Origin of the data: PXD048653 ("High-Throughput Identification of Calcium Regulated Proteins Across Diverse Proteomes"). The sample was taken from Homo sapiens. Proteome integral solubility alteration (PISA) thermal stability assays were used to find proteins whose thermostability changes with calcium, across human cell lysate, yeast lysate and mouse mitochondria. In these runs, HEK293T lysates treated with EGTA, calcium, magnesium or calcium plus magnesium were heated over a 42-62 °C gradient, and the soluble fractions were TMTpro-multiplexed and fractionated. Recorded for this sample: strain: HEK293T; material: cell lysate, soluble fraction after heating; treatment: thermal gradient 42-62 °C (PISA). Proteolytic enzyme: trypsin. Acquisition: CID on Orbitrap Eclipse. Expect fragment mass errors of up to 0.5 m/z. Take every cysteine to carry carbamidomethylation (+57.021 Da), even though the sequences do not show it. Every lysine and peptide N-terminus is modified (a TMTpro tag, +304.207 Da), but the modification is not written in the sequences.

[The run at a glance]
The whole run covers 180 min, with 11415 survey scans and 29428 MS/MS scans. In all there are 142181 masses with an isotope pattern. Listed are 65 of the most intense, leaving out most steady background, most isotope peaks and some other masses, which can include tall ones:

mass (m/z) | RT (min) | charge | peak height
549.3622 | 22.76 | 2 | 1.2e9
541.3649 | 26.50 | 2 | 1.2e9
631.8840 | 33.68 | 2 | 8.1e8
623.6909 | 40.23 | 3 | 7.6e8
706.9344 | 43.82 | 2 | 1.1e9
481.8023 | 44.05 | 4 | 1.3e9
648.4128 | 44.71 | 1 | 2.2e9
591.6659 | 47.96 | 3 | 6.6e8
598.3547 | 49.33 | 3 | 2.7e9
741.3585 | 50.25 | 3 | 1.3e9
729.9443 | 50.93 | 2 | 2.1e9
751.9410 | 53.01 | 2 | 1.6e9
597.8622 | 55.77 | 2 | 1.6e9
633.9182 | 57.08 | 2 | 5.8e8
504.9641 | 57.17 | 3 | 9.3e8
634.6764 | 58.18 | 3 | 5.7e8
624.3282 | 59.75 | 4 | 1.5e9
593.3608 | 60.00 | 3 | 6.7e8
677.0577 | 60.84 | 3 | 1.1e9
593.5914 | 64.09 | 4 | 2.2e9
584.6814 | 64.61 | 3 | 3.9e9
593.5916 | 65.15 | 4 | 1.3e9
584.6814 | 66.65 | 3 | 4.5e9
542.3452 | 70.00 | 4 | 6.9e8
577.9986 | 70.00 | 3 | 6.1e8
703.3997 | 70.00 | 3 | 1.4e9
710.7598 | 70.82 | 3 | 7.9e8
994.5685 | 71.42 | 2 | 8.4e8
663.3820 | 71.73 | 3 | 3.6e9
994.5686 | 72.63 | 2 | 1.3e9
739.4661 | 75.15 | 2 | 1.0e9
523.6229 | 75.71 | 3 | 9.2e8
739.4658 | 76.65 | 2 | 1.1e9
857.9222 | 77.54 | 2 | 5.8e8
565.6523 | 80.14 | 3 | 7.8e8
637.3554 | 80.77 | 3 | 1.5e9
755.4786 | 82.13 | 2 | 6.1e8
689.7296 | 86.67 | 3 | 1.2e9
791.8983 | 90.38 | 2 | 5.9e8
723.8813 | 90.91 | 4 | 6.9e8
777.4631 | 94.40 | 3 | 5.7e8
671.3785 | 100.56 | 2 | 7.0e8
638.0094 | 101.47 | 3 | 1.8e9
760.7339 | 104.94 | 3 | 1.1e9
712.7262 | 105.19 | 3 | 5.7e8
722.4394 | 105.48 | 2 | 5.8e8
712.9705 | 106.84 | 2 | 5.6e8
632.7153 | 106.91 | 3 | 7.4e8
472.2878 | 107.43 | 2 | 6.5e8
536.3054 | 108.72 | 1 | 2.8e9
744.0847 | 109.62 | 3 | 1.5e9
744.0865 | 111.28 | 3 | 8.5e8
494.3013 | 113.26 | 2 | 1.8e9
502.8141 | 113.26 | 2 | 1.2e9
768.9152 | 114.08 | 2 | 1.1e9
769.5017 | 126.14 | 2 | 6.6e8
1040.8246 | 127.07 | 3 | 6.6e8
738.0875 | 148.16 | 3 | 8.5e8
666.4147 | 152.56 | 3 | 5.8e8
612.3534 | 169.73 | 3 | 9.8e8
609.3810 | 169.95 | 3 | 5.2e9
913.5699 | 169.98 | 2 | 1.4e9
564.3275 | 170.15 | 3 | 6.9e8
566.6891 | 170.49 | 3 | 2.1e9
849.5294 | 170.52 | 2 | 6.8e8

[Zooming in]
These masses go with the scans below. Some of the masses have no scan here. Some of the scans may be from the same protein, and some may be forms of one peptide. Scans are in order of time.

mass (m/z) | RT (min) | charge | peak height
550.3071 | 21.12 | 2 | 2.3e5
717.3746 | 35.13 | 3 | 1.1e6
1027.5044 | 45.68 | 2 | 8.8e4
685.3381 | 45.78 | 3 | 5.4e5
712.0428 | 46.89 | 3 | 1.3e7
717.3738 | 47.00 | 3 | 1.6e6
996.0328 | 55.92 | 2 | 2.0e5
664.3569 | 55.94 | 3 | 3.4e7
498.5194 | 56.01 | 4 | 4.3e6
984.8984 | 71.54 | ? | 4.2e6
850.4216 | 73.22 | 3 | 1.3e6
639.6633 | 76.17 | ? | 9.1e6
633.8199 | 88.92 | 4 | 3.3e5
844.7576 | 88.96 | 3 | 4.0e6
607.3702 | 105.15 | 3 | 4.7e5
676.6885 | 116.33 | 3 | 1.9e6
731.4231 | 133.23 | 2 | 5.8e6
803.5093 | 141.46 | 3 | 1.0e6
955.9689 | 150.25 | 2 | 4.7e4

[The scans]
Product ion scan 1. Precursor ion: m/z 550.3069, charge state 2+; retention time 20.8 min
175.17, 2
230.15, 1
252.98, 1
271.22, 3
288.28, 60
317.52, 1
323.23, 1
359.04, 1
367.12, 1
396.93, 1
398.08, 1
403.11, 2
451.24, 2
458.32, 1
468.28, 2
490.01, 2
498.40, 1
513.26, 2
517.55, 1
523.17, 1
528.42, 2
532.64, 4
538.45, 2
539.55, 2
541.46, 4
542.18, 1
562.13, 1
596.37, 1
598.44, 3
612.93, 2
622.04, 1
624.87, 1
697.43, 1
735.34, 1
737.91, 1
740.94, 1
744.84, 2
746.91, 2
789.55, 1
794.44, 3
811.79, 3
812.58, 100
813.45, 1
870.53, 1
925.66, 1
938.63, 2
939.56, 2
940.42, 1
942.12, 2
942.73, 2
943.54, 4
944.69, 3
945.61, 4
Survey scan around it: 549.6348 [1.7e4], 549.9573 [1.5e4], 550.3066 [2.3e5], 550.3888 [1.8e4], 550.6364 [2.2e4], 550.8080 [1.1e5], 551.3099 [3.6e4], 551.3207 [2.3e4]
What it could be:
* YGATDLR (prob. 90%)
From: Kinesin-like protein KIF1A (KIF1A, Q12756)
Interpreted peaks: 812.58 is b5; 288.28 is y2; 541.46 is prec-H2O 2+; 794.44 is b5-H2O; 271.22 is y2-NH3; 175.17 is y1; 468.28 is b1; 813.45 is b5 M+1

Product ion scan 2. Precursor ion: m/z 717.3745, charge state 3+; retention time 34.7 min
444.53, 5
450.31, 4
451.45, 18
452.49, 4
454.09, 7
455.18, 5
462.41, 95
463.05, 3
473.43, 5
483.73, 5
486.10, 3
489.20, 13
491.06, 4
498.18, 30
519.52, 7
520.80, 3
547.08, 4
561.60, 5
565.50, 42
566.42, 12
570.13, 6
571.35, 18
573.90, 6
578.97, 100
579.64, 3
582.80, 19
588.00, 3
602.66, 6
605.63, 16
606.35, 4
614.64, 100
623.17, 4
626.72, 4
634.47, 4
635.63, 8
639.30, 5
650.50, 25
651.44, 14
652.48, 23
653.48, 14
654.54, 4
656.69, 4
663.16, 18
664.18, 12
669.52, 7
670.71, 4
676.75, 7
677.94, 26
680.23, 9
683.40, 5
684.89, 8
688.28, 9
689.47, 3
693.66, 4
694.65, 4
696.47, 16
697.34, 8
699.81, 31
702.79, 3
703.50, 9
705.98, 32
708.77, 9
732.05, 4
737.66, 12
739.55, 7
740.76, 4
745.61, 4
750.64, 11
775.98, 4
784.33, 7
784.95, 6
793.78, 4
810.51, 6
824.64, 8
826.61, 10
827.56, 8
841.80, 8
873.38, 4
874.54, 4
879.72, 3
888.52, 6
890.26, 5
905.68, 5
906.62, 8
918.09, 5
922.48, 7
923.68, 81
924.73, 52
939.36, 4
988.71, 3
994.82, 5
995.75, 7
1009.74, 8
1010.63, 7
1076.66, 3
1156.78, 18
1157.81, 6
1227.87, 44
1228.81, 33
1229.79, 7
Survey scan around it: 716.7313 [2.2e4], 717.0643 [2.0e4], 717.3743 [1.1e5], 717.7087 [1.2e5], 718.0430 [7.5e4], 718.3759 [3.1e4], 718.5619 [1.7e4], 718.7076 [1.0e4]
What it could be:
* TLMSSGQM(ox)APSSSNK (prob. 99%)
From: Proteasome adapter and scaffold protein ECM29 (ECPAS, Q5VYK3)
Interpreted peaks: 578.97 is b8 2+; 614.64 is b9 2+; 462.41 is y6 2+; 923.68 is y6; 924.73 is y6 M+1; 1227.87 is b9; 565.50 is y2; 1228.81 is b9 M+1; 498.18 is y7 2+; 650.50 is b3; 652.48 is y3; 1156.78 is b8; 571.35 is y8 2+; 663.16 is b10 2+; 451.45 is y1; 605.63 is b9-H2O 2+; 651.44 is b3 M+1; 566.42 is y2 M+1; 737.66 is b4; 826.61 is y5; 1009.74 is b7; 824.64 is b5; 906.62 is y6-NH3; 739.55 is y4; 519.52 is b2; 1157.81 is b8 M+1; 634.47 is y3-H2O; 452.49 is y1 M+1

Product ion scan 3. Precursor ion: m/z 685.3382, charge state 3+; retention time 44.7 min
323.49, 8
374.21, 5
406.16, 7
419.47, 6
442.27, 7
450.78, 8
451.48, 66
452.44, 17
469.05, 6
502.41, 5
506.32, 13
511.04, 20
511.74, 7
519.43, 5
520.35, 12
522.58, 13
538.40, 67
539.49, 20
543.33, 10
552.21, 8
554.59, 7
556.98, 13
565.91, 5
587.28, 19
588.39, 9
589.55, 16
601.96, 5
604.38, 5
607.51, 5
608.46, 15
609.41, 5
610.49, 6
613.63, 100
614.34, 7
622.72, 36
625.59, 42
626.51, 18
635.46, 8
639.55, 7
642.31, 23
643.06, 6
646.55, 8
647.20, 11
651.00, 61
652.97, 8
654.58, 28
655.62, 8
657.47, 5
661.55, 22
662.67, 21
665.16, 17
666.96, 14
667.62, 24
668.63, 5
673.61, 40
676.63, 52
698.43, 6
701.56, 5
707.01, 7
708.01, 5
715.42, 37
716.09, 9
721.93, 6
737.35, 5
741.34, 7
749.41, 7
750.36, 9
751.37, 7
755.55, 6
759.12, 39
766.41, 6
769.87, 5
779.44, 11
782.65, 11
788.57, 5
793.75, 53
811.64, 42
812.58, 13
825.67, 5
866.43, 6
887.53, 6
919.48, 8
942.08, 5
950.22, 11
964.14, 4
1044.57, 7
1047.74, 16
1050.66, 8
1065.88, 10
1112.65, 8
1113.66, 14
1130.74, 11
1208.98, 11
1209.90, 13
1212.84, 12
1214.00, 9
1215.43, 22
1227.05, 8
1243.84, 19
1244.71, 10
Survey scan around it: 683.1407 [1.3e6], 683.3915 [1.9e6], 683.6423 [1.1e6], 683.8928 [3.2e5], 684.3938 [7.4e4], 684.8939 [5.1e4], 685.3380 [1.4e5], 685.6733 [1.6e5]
What it could be:
* DSFDNCSLGESSK (prob. 99%)
From: Telomere-associated protein RIF1 (RIF1, Q5UIP0)
Interpreted peaks: 613.63 is b8-H2O 2+; 538.40 is y2; 451.48 is y1; 651.00 is b9 2+; 793.75 is b12-H2O 2+; 811.64 is y5; 625.59 is y3; 759.12 is b11 2+; 715.42 is b10 2+; 622.72 is b8 2+; 654.58 is b3; 539.49 is y2 M+1; 1243.84 is b8; 452.44 is y1 M+1; 608.46 is y3-NH3; 556.98 is b7-H2O 2+; 812.58 is y5 M+1; 522.58 is b6 2+; 506.32 is y7 2+; 1130.74 is b7; 1244.71 is b8 M+1; 1112.65 is b7-H2O; 655.62 is b3 M+1; 565.91 is b7 2+; 609.41 is y3-NH3 M+1; 607.51 is y3-H2O

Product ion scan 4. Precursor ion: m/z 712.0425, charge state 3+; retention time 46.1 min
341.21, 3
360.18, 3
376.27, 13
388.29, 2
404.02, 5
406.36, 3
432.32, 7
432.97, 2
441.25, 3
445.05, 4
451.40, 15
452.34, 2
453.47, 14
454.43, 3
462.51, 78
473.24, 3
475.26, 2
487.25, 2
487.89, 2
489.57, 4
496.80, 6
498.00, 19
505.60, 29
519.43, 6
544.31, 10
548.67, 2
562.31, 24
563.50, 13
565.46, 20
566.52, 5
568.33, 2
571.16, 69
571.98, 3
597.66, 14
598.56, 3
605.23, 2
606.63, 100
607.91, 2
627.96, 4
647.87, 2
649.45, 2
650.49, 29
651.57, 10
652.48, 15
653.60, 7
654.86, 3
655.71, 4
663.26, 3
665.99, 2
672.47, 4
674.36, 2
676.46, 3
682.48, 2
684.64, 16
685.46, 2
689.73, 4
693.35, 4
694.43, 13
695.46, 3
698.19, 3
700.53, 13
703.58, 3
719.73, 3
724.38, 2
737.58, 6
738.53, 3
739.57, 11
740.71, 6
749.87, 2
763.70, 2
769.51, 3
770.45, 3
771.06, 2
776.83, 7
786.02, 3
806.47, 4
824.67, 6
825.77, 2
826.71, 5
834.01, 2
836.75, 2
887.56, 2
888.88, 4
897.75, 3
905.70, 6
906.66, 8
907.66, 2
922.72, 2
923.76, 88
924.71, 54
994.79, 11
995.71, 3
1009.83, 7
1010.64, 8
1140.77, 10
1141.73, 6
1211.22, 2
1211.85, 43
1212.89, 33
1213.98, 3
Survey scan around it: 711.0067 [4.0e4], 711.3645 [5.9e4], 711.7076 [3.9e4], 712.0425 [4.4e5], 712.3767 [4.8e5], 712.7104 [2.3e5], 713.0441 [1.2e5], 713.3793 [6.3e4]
Relative to scan 2, this peptide measures about 16.00 Da lighter. The peaks in common include scan 2's b5, y1, y2, y3, y4, y6, y6 2+ and y7 2+. Moved by the same mass, divided by the ion's charge: scan 2's b8 to 1140.77, b8 2+ to 571.16, b9 to 1211.85, b9 2+ to 606.63.
What it could be:
* TLMSSGQMAPSSSNK (prob. 99%)
From: Proteasome adapter and scaffold protein ECM29 (ECPAS, Q5VYK3)
Interpreted peaks: 606.63 is b9 2+; 923.76 is y6; 462.51 is y6 2+; 571.16 is b8 2+; 924.71 is y6 M+1; 1211.85 is b9; 1212.89 is b9 M+1; 650.49 is b3; 505.60 is b7 2+; 565.46 is y2; 498.00 is y7 2+; 652.48 is y3; 451.40 is y1; 597.66 is b9-H2O 2+; 739.57 is y4; 994.79 is y7; 651.57 is b3 M+1; 1140.77 is b8; 653.60 is y3 M+1; 1141.73 is b8 M+1; 740.71 is y4 M+1; 519.43 is b2; 737.58 is b4; 824.67 is b5; 566.52 is y2 M+1; 738.53 is b4 M+1; 406.36 is b1; 995.71 is y7 M+1; 452.34 is y1 M+1; 825.77 is b5 M+1

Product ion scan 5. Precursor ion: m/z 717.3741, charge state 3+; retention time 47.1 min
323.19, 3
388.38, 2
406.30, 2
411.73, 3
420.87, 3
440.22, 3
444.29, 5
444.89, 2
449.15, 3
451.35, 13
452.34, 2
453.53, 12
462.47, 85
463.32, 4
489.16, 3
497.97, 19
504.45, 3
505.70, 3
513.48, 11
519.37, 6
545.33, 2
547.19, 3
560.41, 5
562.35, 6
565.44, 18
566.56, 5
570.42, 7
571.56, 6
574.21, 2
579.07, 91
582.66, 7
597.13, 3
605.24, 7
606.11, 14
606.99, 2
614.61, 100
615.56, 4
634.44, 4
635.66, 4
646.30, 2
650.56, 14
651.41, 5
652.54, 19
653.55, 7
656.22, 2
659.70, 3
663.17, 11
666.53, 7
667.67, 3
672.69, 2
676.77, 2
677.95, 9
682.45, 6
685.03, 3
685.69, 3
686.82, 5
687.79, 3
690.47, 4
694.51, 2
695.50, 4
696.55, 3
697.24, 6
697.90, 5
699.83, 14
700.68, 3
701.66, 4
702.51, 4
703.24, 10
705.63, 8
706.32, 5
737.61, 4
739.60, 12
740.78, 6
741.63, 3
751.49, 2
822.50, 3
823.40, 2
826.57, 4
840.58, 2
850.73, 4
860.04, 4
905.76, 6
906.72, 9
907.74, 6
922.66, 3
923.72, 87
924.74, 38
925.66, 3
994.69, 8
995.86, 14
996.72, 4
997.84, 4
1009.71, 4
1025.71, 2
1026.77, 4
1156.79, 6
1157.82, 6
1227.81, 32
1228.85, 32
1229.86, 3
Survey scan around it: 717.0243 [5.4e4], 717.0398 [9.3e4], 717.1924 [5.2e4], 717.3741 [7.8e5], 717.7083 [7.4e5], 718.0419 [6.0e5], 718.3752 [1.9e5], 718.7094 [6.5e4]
Same precursor as scan 2, but 12 min later. A modification may sit on another residue here, which would move the fragments between the two sites. Shared peaks include scan 2's y1, y2, y3, y4, y5, y6, y6 2+ and y7 2+.
What it could be:
* TLM(ox)SSGQMAPSSSNK (prob. 98%)
From: Proteasome adapter and scaffold protein ECM29 (ECPAS, Q5VYK3)
Interpreted peaks: 614.61 is b9 2+; 579.07 is b8 2+; 923.72 is y6; 462.47 is y6 2+; 924.74 is y6 M+1; 1227.81 is b9; 497.97 is y7 2+; 652.54 is y3; 565.44 is y2; 699.83 is y11 2+; 451.35 is y1; 739.60 is y4; 513.48 is b7 2+; 663.17 is b10 2+; 906.72 is y6-NH3; 994.69 is y7; 653.55 is y3 M+1; 666.53 is b3; 1156.79 is b8; 740.78 is y4 M+1; 907.74 is y6-NH3 M+1; 566.56 is y2 M+1; 826.57 is y5; 667.67 is b3 M+1; 1025.71 is b7; 406.30 is b1; 452.34 is y1 M+1; 840.58 is b5

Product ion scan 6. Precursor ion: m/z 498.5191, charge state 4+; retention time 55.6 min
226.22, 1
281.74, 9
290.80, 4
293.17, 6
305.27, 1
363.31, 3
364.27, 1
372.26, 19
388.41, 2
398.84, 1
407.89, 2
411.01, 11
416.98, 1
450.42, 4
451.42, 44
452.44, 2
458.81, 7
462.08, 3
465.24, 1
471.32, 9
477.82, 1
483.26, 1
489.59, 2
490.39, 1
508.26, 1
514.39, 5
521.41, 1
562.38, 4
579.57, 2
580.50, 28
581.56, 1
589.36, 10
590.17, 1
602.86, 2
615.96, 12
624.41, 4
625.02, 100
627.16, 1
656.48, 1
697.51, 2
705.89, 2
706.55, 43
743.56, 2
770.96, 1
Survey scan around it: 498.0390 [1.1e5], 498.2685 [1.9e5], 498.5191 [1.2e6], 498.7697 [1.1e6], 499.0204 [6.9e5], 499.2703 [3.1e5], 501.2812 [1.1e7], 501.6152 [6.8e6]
What it could be:
* TMHFGTPTAYEK (prob. 99%)
From: Xaa-Pro aminopeptidase 1 (XPNPEP1, Q9NQW7)
Interpreted peaks: 625.02 is b9 2+; 451.42 is y1; 706.55 is b10 2+; 580.50 is y2 or b8-H2O 2+; 372.26 is y3 2+; 615.96 is b9-H2O 2+; 589.36 is b8 2+; 290.80 is y2 2+; 562.38 is y2-H2O; 452.44 is y1 M+1

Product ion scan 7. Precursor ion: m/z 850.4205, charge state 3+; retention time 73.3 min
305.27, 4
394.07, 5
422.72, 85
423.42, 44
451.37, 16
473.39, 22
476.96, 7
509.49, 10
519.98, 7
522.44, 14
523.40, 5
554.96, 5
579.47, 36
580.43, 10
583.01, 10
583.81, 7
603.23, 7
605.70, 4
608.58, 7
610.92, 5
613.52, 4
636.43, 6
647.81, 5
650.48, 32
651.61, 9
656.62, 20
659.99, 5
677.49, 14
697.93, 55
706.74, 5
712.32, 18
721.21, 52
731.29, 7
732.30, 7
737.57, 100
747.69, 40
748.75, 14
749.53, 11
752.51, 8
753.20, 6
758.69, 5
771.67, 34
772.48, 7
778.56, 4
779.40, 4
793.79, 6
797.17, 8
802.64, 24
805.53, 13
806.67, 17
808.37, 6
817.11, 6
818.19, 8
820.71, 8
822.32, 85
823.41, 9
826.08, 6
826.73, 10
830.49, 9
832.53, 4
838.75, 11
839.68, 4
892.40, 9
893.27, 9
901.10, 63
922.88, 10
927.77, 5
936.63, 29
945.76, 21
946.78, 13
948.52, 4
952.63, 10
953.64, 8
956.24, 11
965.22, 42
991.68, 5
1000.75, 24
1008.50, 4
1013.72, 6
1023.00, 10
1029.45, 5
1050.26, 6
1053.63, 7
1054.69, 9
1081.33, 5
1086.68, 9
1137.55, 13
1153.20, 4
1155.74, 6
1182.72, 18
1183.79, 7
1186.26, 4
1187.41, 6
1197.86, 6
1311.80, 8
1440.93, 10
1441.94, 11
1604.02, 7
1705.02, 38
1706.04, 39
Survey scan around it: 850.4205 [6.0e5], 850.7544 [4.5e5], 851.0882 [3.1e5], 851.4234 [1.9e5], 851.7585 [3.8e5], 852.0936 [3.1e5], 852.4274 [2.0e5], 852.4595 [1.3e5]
What it could be:
* DAWQM(ox)TEEEYTPPAGAK with an M+1 precursor (prob. 99%)
From: Proteasome adapter and scaffold protein ECM29 (ECPAS, Q5VYK3)
Interpreted peaks: 721.21 is b9 2+; 747.69 is y5; 1706.04 is b11 M+1; 1705.02 is b11; 579.47 is y3; 650.48 is y4; 936.63 is y14 2+; 802.64 is b10 2+; 473.39 is b2-H2O or y7 2+; 945.76 is y7; 656.62 is b8 2+; 1182.72 is b7; 451.37 is y1; 522.44 is y2; 677.49 is b3; 946.78 is y7 M+1; 805.53 is b4; 826.73 is y6-H2O; 952.63 is b5; 580.43 is y3 M+1; 1440.93 is b9; 651.61 is y4 M+1; 1311.80 is b8; 1183.79 is b7 M+1; 1604.02 is b10; 1053.63 is b6; 554.96 is y8 2+; 523.40 is y2 M+1

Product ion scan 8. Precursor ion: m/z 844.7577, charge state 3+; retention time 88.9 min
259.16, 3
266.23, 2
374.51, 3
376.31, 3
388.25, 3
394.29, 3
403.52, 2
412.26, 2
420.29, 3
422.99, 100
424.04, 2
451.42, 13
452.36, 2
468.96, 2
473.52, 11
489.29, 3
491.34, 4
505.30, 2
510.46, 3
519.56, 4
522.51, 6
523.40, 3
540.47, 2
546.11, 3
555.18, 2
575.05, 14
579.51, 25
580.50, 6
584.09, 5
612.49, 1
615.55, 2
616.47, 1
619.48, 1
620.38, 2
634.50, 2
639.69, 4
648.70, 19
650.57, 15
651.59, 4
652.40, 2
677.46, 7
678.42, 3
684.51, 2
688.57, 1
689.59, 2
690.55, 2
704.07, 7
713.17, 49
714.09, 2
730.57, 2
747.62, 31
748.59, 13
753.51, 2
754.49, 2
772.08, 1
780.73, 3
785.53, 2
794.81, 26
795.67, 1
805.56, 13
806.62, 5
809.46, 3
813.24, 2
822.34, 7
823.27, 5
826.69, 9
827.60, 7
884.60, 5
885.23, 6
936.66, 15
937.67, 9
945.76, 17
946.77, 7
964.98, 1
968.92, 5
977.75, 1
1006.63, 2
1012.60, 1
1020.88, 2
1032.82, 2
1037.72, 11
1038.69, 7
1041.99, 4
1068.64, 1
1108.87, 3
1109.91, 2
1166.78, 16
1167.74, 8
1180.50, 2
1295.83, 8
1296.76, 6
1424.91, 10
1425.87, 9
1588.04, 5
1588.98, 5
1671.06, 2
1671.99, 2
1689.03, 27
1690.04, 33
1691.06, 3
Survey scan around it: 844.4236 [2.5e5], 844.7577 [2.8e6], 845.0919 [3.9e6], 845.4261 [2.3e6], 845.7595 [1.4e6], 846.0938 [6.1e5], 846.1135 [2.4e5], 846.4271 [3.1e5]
What it could be:
* DAWQMTEEEYTPPAGAK (prob. 99%)
From: Proteasome adapter and scaffold protein ECM29 (ECPAS, Q5VYK3)
Interpreted peaks: 422.99 is y6 2+; 713.17 is b9 2+; 1690.04 is b11 M+1; 747.62 is y5; 1689.03 is b11; 794.81 is b10 2+; 579.51 is y3; 648.70 is b8 2+; 945.76 is y7; 1166.78 is b7; 936.66 is b5; 650.57 is y4; 805.56 is b4; 451.42 is y1; 1037.72 is b6; 473.52 is y7 2+ or b2-H2O; 1424.91 is b9; 1425.87 is b9 M+1; 937.67 is b5 M+1; 826.69 is y6-H2O; 1167.74 is b7 M+1; 1295.83 is b8; 946.77 is y7 M+1; 1038.69 is b6 M+1; 677.46 is b3; 704.07 is b9-H2O 2+; 522.51 is y2; 1296.76 is b8 M+1; 580.50 is y3 M+1; 806.62 is b4 M+1; 884.60 is b12-H2O 2+; 491.34 is b2; 651.59 is y4 M+1; 374.51 is y5 2+; 678.42 is b3 M+1; 523.40 is y2 M+1; 1108.87 is y8; 420.29 is b1; 1032.82 is b16-H2O 2+; 1109.91 is y8 M+1; 785.53 is b10-H2O 2+; 452.36 is y1 M+1

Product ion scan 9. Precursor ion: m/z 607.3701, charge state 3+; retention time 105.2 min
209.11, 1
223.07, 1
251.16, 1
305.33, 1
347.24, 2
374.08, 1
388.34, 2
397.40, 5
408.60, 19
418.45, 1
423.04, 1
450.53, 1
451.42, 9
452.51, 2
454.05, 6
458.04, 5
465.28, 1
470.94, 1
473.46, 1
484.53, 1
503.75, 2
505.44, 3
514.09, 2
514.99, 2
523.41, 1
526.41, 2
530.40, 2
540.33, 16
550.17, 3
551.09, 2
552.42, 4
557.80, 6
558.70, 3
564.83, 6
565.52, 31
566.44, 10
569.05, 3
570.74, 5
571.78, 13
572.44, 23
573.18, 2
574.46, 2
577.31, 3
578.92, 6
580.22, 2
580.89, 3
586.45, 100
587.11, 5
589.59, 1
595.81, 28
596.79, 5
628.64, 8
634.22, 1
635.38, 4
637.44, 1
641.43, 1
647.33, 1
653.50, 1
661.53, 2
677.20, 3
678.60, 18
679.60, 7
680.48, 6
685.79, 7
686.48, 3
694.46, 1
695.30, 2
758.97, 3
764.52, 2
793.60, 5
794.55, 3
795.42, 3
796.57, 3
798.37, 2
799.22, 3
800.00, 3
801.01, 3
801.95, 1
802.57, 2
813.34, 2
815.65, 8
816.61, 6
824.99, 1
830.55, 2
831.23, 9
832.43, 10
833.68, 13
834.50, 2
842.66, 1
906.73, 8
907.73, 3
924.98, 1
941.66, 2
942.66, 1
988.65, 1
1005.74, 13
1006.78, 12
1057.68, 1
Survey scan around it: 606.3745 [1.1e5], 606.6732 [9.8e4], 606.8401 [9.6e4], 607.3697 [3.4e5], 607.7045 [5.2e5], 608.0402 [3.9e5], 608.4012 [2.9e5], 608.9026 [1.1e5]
What it could be:
* VM(ox)ELLVHLNK (prob. 99%)
From: Proteasome adapter and scaffold protein ECM29 (ECPAS, Q5VYK3)
Interpreted peaks: 565.52 is y2; 408.60 is y4 2+; 678.60 is y3; 571.78 is b7 2+; 1005.74 is b6; 566.44 is y2 M+1; 451.42 is y1; 906.73 is b5; 628.64 is b8 2+; 815.65 is y4; 679.60 is y3 M+1; 454.05 is b5 2+; 458.04 is y5 2+; 793.60 is b4; 907.73 is b5 M+1; 794.55 is b4 M+1; 452.51 is y1 M+1

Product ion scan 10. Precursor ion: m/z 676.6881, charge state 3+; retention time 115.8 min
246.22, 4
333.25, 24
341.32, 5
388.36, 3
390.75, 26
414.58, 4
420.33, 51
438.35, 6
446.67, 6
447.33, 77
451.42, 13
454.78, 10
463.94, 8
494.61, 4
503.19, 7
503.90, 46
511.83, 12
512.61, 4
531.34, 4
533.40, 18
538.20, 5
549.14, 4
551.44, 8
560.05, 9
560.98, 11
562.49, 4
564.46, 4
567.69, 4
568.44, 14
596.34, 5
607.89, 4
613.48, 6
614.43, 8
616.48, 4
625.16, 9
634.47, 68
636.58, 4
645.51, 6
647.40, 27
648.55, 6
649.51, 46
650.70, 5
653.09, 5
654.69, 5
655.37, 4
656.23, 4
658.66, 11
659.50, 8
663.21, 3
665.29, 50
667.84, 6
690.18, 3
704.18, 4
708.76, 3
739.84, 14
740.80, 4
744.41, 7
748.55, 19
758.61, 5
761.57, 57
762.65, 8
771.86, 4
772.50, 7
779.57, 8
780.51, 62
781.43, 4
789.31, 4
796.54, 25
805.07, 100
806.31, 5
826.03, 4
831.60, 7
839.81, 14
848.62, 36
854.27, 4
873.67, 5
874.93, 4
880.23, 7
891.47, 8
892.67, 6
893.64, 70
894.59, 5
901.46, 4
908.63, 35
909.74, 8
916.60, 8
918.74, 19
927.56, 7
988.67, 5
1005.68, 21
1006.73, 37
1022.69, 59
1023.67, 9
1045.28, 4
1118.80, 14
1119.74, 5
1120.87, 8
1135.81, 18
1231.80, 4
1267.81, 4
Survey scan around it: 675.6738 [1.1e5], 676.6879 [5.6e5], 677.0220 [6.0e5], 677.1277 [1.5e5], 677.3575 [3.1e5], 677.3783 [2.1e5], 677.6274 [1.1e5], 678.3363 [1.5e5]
What it could be:
* TNEMLLNFNNLSSAR (prob. 99%)
From: KxDL motif-containing protein 1 (KXD1, Q9BQD3)
Interpreted peaks: 805.07 is b11 2+; 893.64 is b5; 634.47 is b8 2+; 780.51 is b4; 1022.69 is y9; 761.57 is y7; 420.33 is y4; 649.51 is b3; 1006.73 is b6; 848.62 is b12 2+; 908.63 is y8; 647.40 is y6; 333.25 is y3; 748.55 is b10 2+; 918.74 is b14-H2O 2+; 533.40 is y5; 1135.81 is y10; 568.44 is y10 2+; 839.81 is b12-H2O 2+; 511.83 is y9 2+; 560.98 is b7 2+; 454.78 is y8 2+; 1023.67 is y9 M+1; 625.16 is y11 2+; 1120.87 is b7; 762.65 is y7 M+1; 909.74 is y8 M+1; 648.55 is y6 M+1; 988.67 is b6-H2O; 650.70 is b3 M+1; 894.59 is b5 M+1; 781.43 is b4 M+1; 246.22 is y2; 1267.81 is b8

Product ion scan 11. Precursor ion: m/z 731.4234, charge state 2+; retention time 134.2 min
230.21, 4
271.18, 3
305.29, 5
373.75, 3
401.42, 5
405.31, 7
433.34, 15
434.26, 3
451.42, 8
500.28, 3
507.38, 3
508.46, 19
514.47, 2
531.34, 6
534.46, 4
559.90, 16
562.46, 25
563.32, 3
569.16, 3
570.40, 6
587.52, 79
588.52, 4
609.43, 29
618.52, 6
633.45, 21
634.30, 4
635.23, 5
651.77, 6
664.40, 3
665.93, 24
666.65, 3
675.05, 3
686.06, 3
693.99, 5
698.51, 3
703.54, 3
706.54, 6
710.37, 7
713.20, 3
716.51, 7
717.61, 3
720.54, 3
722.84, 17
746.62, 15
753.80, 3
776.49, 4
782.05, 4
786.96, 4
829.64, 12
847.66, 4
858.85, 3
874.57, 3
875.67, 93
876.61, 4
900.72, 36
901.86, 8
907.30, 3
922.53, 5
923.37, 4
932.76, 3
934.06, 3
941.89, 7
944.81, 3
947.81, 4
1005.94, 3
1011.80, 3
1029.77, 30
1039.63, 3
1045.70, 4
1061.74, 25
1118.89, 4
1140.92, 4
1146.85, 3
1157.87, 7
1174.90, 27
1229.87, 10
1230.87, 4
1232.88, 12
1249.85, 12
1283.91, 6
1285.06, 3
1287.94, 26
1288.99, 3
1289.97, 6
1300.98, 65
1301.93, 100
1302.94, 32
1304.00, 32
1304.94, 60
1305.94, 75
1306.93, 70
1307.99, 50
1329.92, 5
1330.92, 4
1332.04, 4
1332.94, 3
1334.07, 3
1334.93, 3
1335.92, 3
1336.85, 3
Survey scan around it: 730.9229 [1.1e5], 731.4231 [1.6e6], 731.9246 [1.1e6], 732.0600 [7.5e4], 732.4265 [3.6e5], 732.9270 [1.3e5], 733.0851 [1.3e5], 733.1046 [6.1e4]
What it could be:
* QEALEWLIR (prob. 99%)
From: Xaa-Pro aminopeptidase 1 (XPNPEP1, Q9NQW7)
Interpreted peaks: 875.67 is b5; 587.52 is y4; 900.72 is y7; 1029.77 is y8; 1174.90 is b7; 1287.94 is b8; 1061.74 is b6; 562.46 is b2; 633.45 is b3; 722.84 is prec-H2O 2+; 746.62 is b4; 433.34 is b1; 829.64 is y6; 901.86 is y7 M+1; 716.51 is y5; 1157.87 is b7-NH3; 401.42 is y3; 876.61 is b5 M+1; 534.46 is a2; 847.66 is a5; 588.52 is y4 M+1; 634.30 is b3 M+1; 1011.80 is y8-H2O; 1146.85 is a7; 1288.99 is b8 M+1; 717.61 is y5 M+1; 698.51 is y5-H2O; 434.26 is b1 M+1; 563.32 is b2 M+1

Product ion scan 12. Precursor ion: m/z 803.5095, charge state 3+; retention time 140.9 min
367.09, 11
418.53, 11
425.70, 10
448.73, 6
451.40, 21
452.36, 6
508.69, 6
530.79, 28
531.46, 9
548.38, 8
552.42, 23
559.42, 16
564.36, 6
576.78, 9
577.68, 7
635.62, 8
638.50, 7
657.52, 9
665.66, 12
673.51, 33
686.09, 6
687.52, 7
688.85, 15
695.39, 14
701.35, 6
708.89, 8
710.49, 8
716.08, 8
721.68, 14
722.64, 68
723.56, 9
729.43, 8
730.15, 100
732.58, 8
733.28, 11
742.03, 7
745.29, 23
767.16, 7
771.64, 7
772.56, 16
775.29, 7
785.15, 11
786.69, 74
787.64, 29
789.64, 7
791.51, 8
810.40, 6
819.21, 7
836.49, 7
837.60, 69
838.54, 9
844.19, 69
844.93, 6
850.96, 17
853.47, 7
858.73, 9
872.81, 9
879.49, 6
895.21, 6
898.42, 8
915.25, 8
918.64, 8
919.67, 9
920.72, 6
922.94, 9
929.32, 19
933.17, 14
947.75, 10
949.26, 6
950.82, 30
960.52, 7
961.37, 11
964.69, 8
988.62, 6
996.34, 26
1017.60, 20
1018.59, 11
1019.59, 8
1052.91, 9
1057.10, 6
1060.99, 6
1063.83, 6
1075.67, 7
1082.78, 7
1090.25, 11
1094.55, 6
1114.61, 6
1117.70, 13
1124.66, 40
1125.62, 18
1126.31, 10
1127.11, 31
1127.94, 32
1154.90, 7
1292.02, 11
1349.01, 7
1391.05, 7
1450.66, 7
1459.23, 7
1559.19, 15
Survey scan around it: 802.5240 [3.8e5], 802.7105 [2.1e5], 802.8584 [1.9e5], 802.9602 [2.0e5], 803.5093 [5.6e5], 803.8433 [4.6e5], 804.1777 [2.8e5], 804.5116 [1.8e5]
What it could be:
* IKPLGPMLLN(deam)GLTK (prob. 99%)
From: Proteasome adapter and scaffold protein ECM29 (ECPAS, Q5VYK3)
Interpreted peaks: 730.15 is b8 2+; 786.69 is b9 2+; 837.60 is y5; 844.19 is b10 2+; 722.64 is y4; 673.51 is b7 2+; 950.82 is y6; 996.34 is y13 2+; 552.42 is y2; 451.40 is y1; 929.32 is b12 2+; 1559.19 is y12; 665.66 is y3; 1292.02 is y9; 418.53 is b1; 947.75 is b3; 723.56 is y4 M+1; 838.54 is y5 M+1; 872.81 is b11 2+; 919.67 is a3; 1349.01 is y10; 1459.23 is b8; 1063.83 is y7; 452.36 is y1 M+1; 1060.99 is b4

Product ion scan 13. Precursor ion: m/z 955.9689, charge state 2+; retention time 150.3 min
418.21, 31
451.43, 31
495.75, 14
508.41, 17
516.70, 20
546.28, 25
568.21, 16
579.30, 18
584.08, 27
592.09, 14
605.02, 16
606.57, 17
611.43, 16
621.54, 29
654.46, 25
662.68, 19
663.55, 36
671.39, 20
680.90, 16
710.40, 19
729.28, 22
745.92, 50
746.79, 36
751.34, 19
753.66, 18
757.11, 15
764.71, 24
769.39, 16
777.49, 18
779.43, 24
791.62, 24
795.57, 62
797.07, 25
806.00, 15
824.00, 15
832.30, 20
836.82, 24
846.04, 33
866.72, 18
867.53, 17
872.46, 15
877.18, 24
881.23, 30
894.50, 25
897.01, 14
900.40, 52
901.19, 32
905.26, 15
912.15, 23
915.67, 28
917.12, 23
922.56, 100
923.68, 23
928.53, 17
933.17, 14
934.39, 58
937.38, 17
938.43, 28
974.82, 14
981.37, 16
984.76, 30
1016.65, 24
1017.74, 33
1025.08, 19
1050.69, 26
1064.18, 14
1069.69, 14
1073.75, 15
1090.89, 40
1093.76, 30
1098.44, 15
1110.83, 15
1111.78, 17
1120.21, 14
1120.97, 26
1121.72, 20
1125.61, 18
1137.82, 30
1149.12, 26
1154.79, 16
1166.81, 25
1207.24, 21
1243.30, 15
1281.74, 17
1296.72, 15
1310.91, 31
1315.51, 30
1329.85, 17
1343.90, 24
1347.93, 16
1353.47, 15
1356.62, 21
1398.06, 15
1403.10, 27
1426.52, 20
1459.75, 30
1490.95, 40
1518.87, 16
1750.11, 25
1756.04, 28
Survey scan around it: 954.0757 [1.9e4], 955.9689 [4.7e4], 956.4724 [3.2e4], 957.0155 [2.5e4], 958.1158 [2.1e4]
What it could be: unknown

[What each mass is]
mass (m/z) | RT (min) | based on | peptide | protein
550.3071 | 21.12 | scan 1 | YGATDLR | KIF1A
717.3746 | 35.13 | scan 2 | TLMSSGQM(ox)APSSSNK | ECPAS
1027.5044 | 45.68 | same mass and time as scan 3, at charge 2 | DSFDNCSLGESSK | RIF1
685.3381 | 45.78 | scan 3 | DSFDNCSLGESSK | RIF1
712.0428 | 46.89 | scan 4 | TLMSSGQMAPSSSNK | ECPAS
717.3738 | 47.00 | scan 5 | TLM(ox)SSGQMAPSSSNK | ECPAS
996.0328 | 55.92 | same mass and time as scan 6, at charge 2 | TMHFGTPTAYEK | XPNPEP1
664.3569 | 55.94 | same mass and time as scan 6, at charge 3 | TMHFGTPTAYEK | XPNPEP1
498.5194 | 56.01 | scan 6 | TMHFGTPTAYEK | XPNPEP1
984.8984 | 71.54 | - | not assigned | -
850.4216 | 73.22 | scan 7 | DAWQM(ox)TEEEYTPPAGAK with an M+1 precursor | ECPAS
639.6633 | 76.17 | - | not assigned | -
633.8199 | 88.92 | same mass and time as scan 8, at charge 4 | DAWQMTEEEYTPPAGAK | ECPAS
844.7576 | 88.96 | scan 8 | DAWQMTEEEYTPPAGAK | ECPAS
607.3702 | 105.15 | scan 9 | VM(ox)ELLVHLNK | ECPAS
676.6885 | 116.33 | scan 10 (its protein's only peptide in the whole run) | TNEMLLNFNNLSSAR | KXD1 (rests on one peptide)
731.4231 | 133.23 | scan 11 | QEALEWLIR | XPNPEP1
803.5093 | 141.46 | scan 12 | IKPLGPMLLN(deam)GLTK | ECPAS
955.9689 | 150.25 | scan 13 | not assigned | -

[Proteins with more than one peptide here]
- Scans 2, 4, 5, 7, 8, 9 and 12: 4 peptides of Proteasome adapter and scaffold protein ECM29 (ECPAS, Q5VYK3). These scans cover residues 58-67, 391-404, 632-646 and 918-934 of its 1845 residues.
- Scans 6 and 11: 2 peptides of Xaa-Pro aminopeptidase 1 (XPNPEP1, Q9NQW7). These scans cover residues 430-441 and 606-614 of its 623 residues.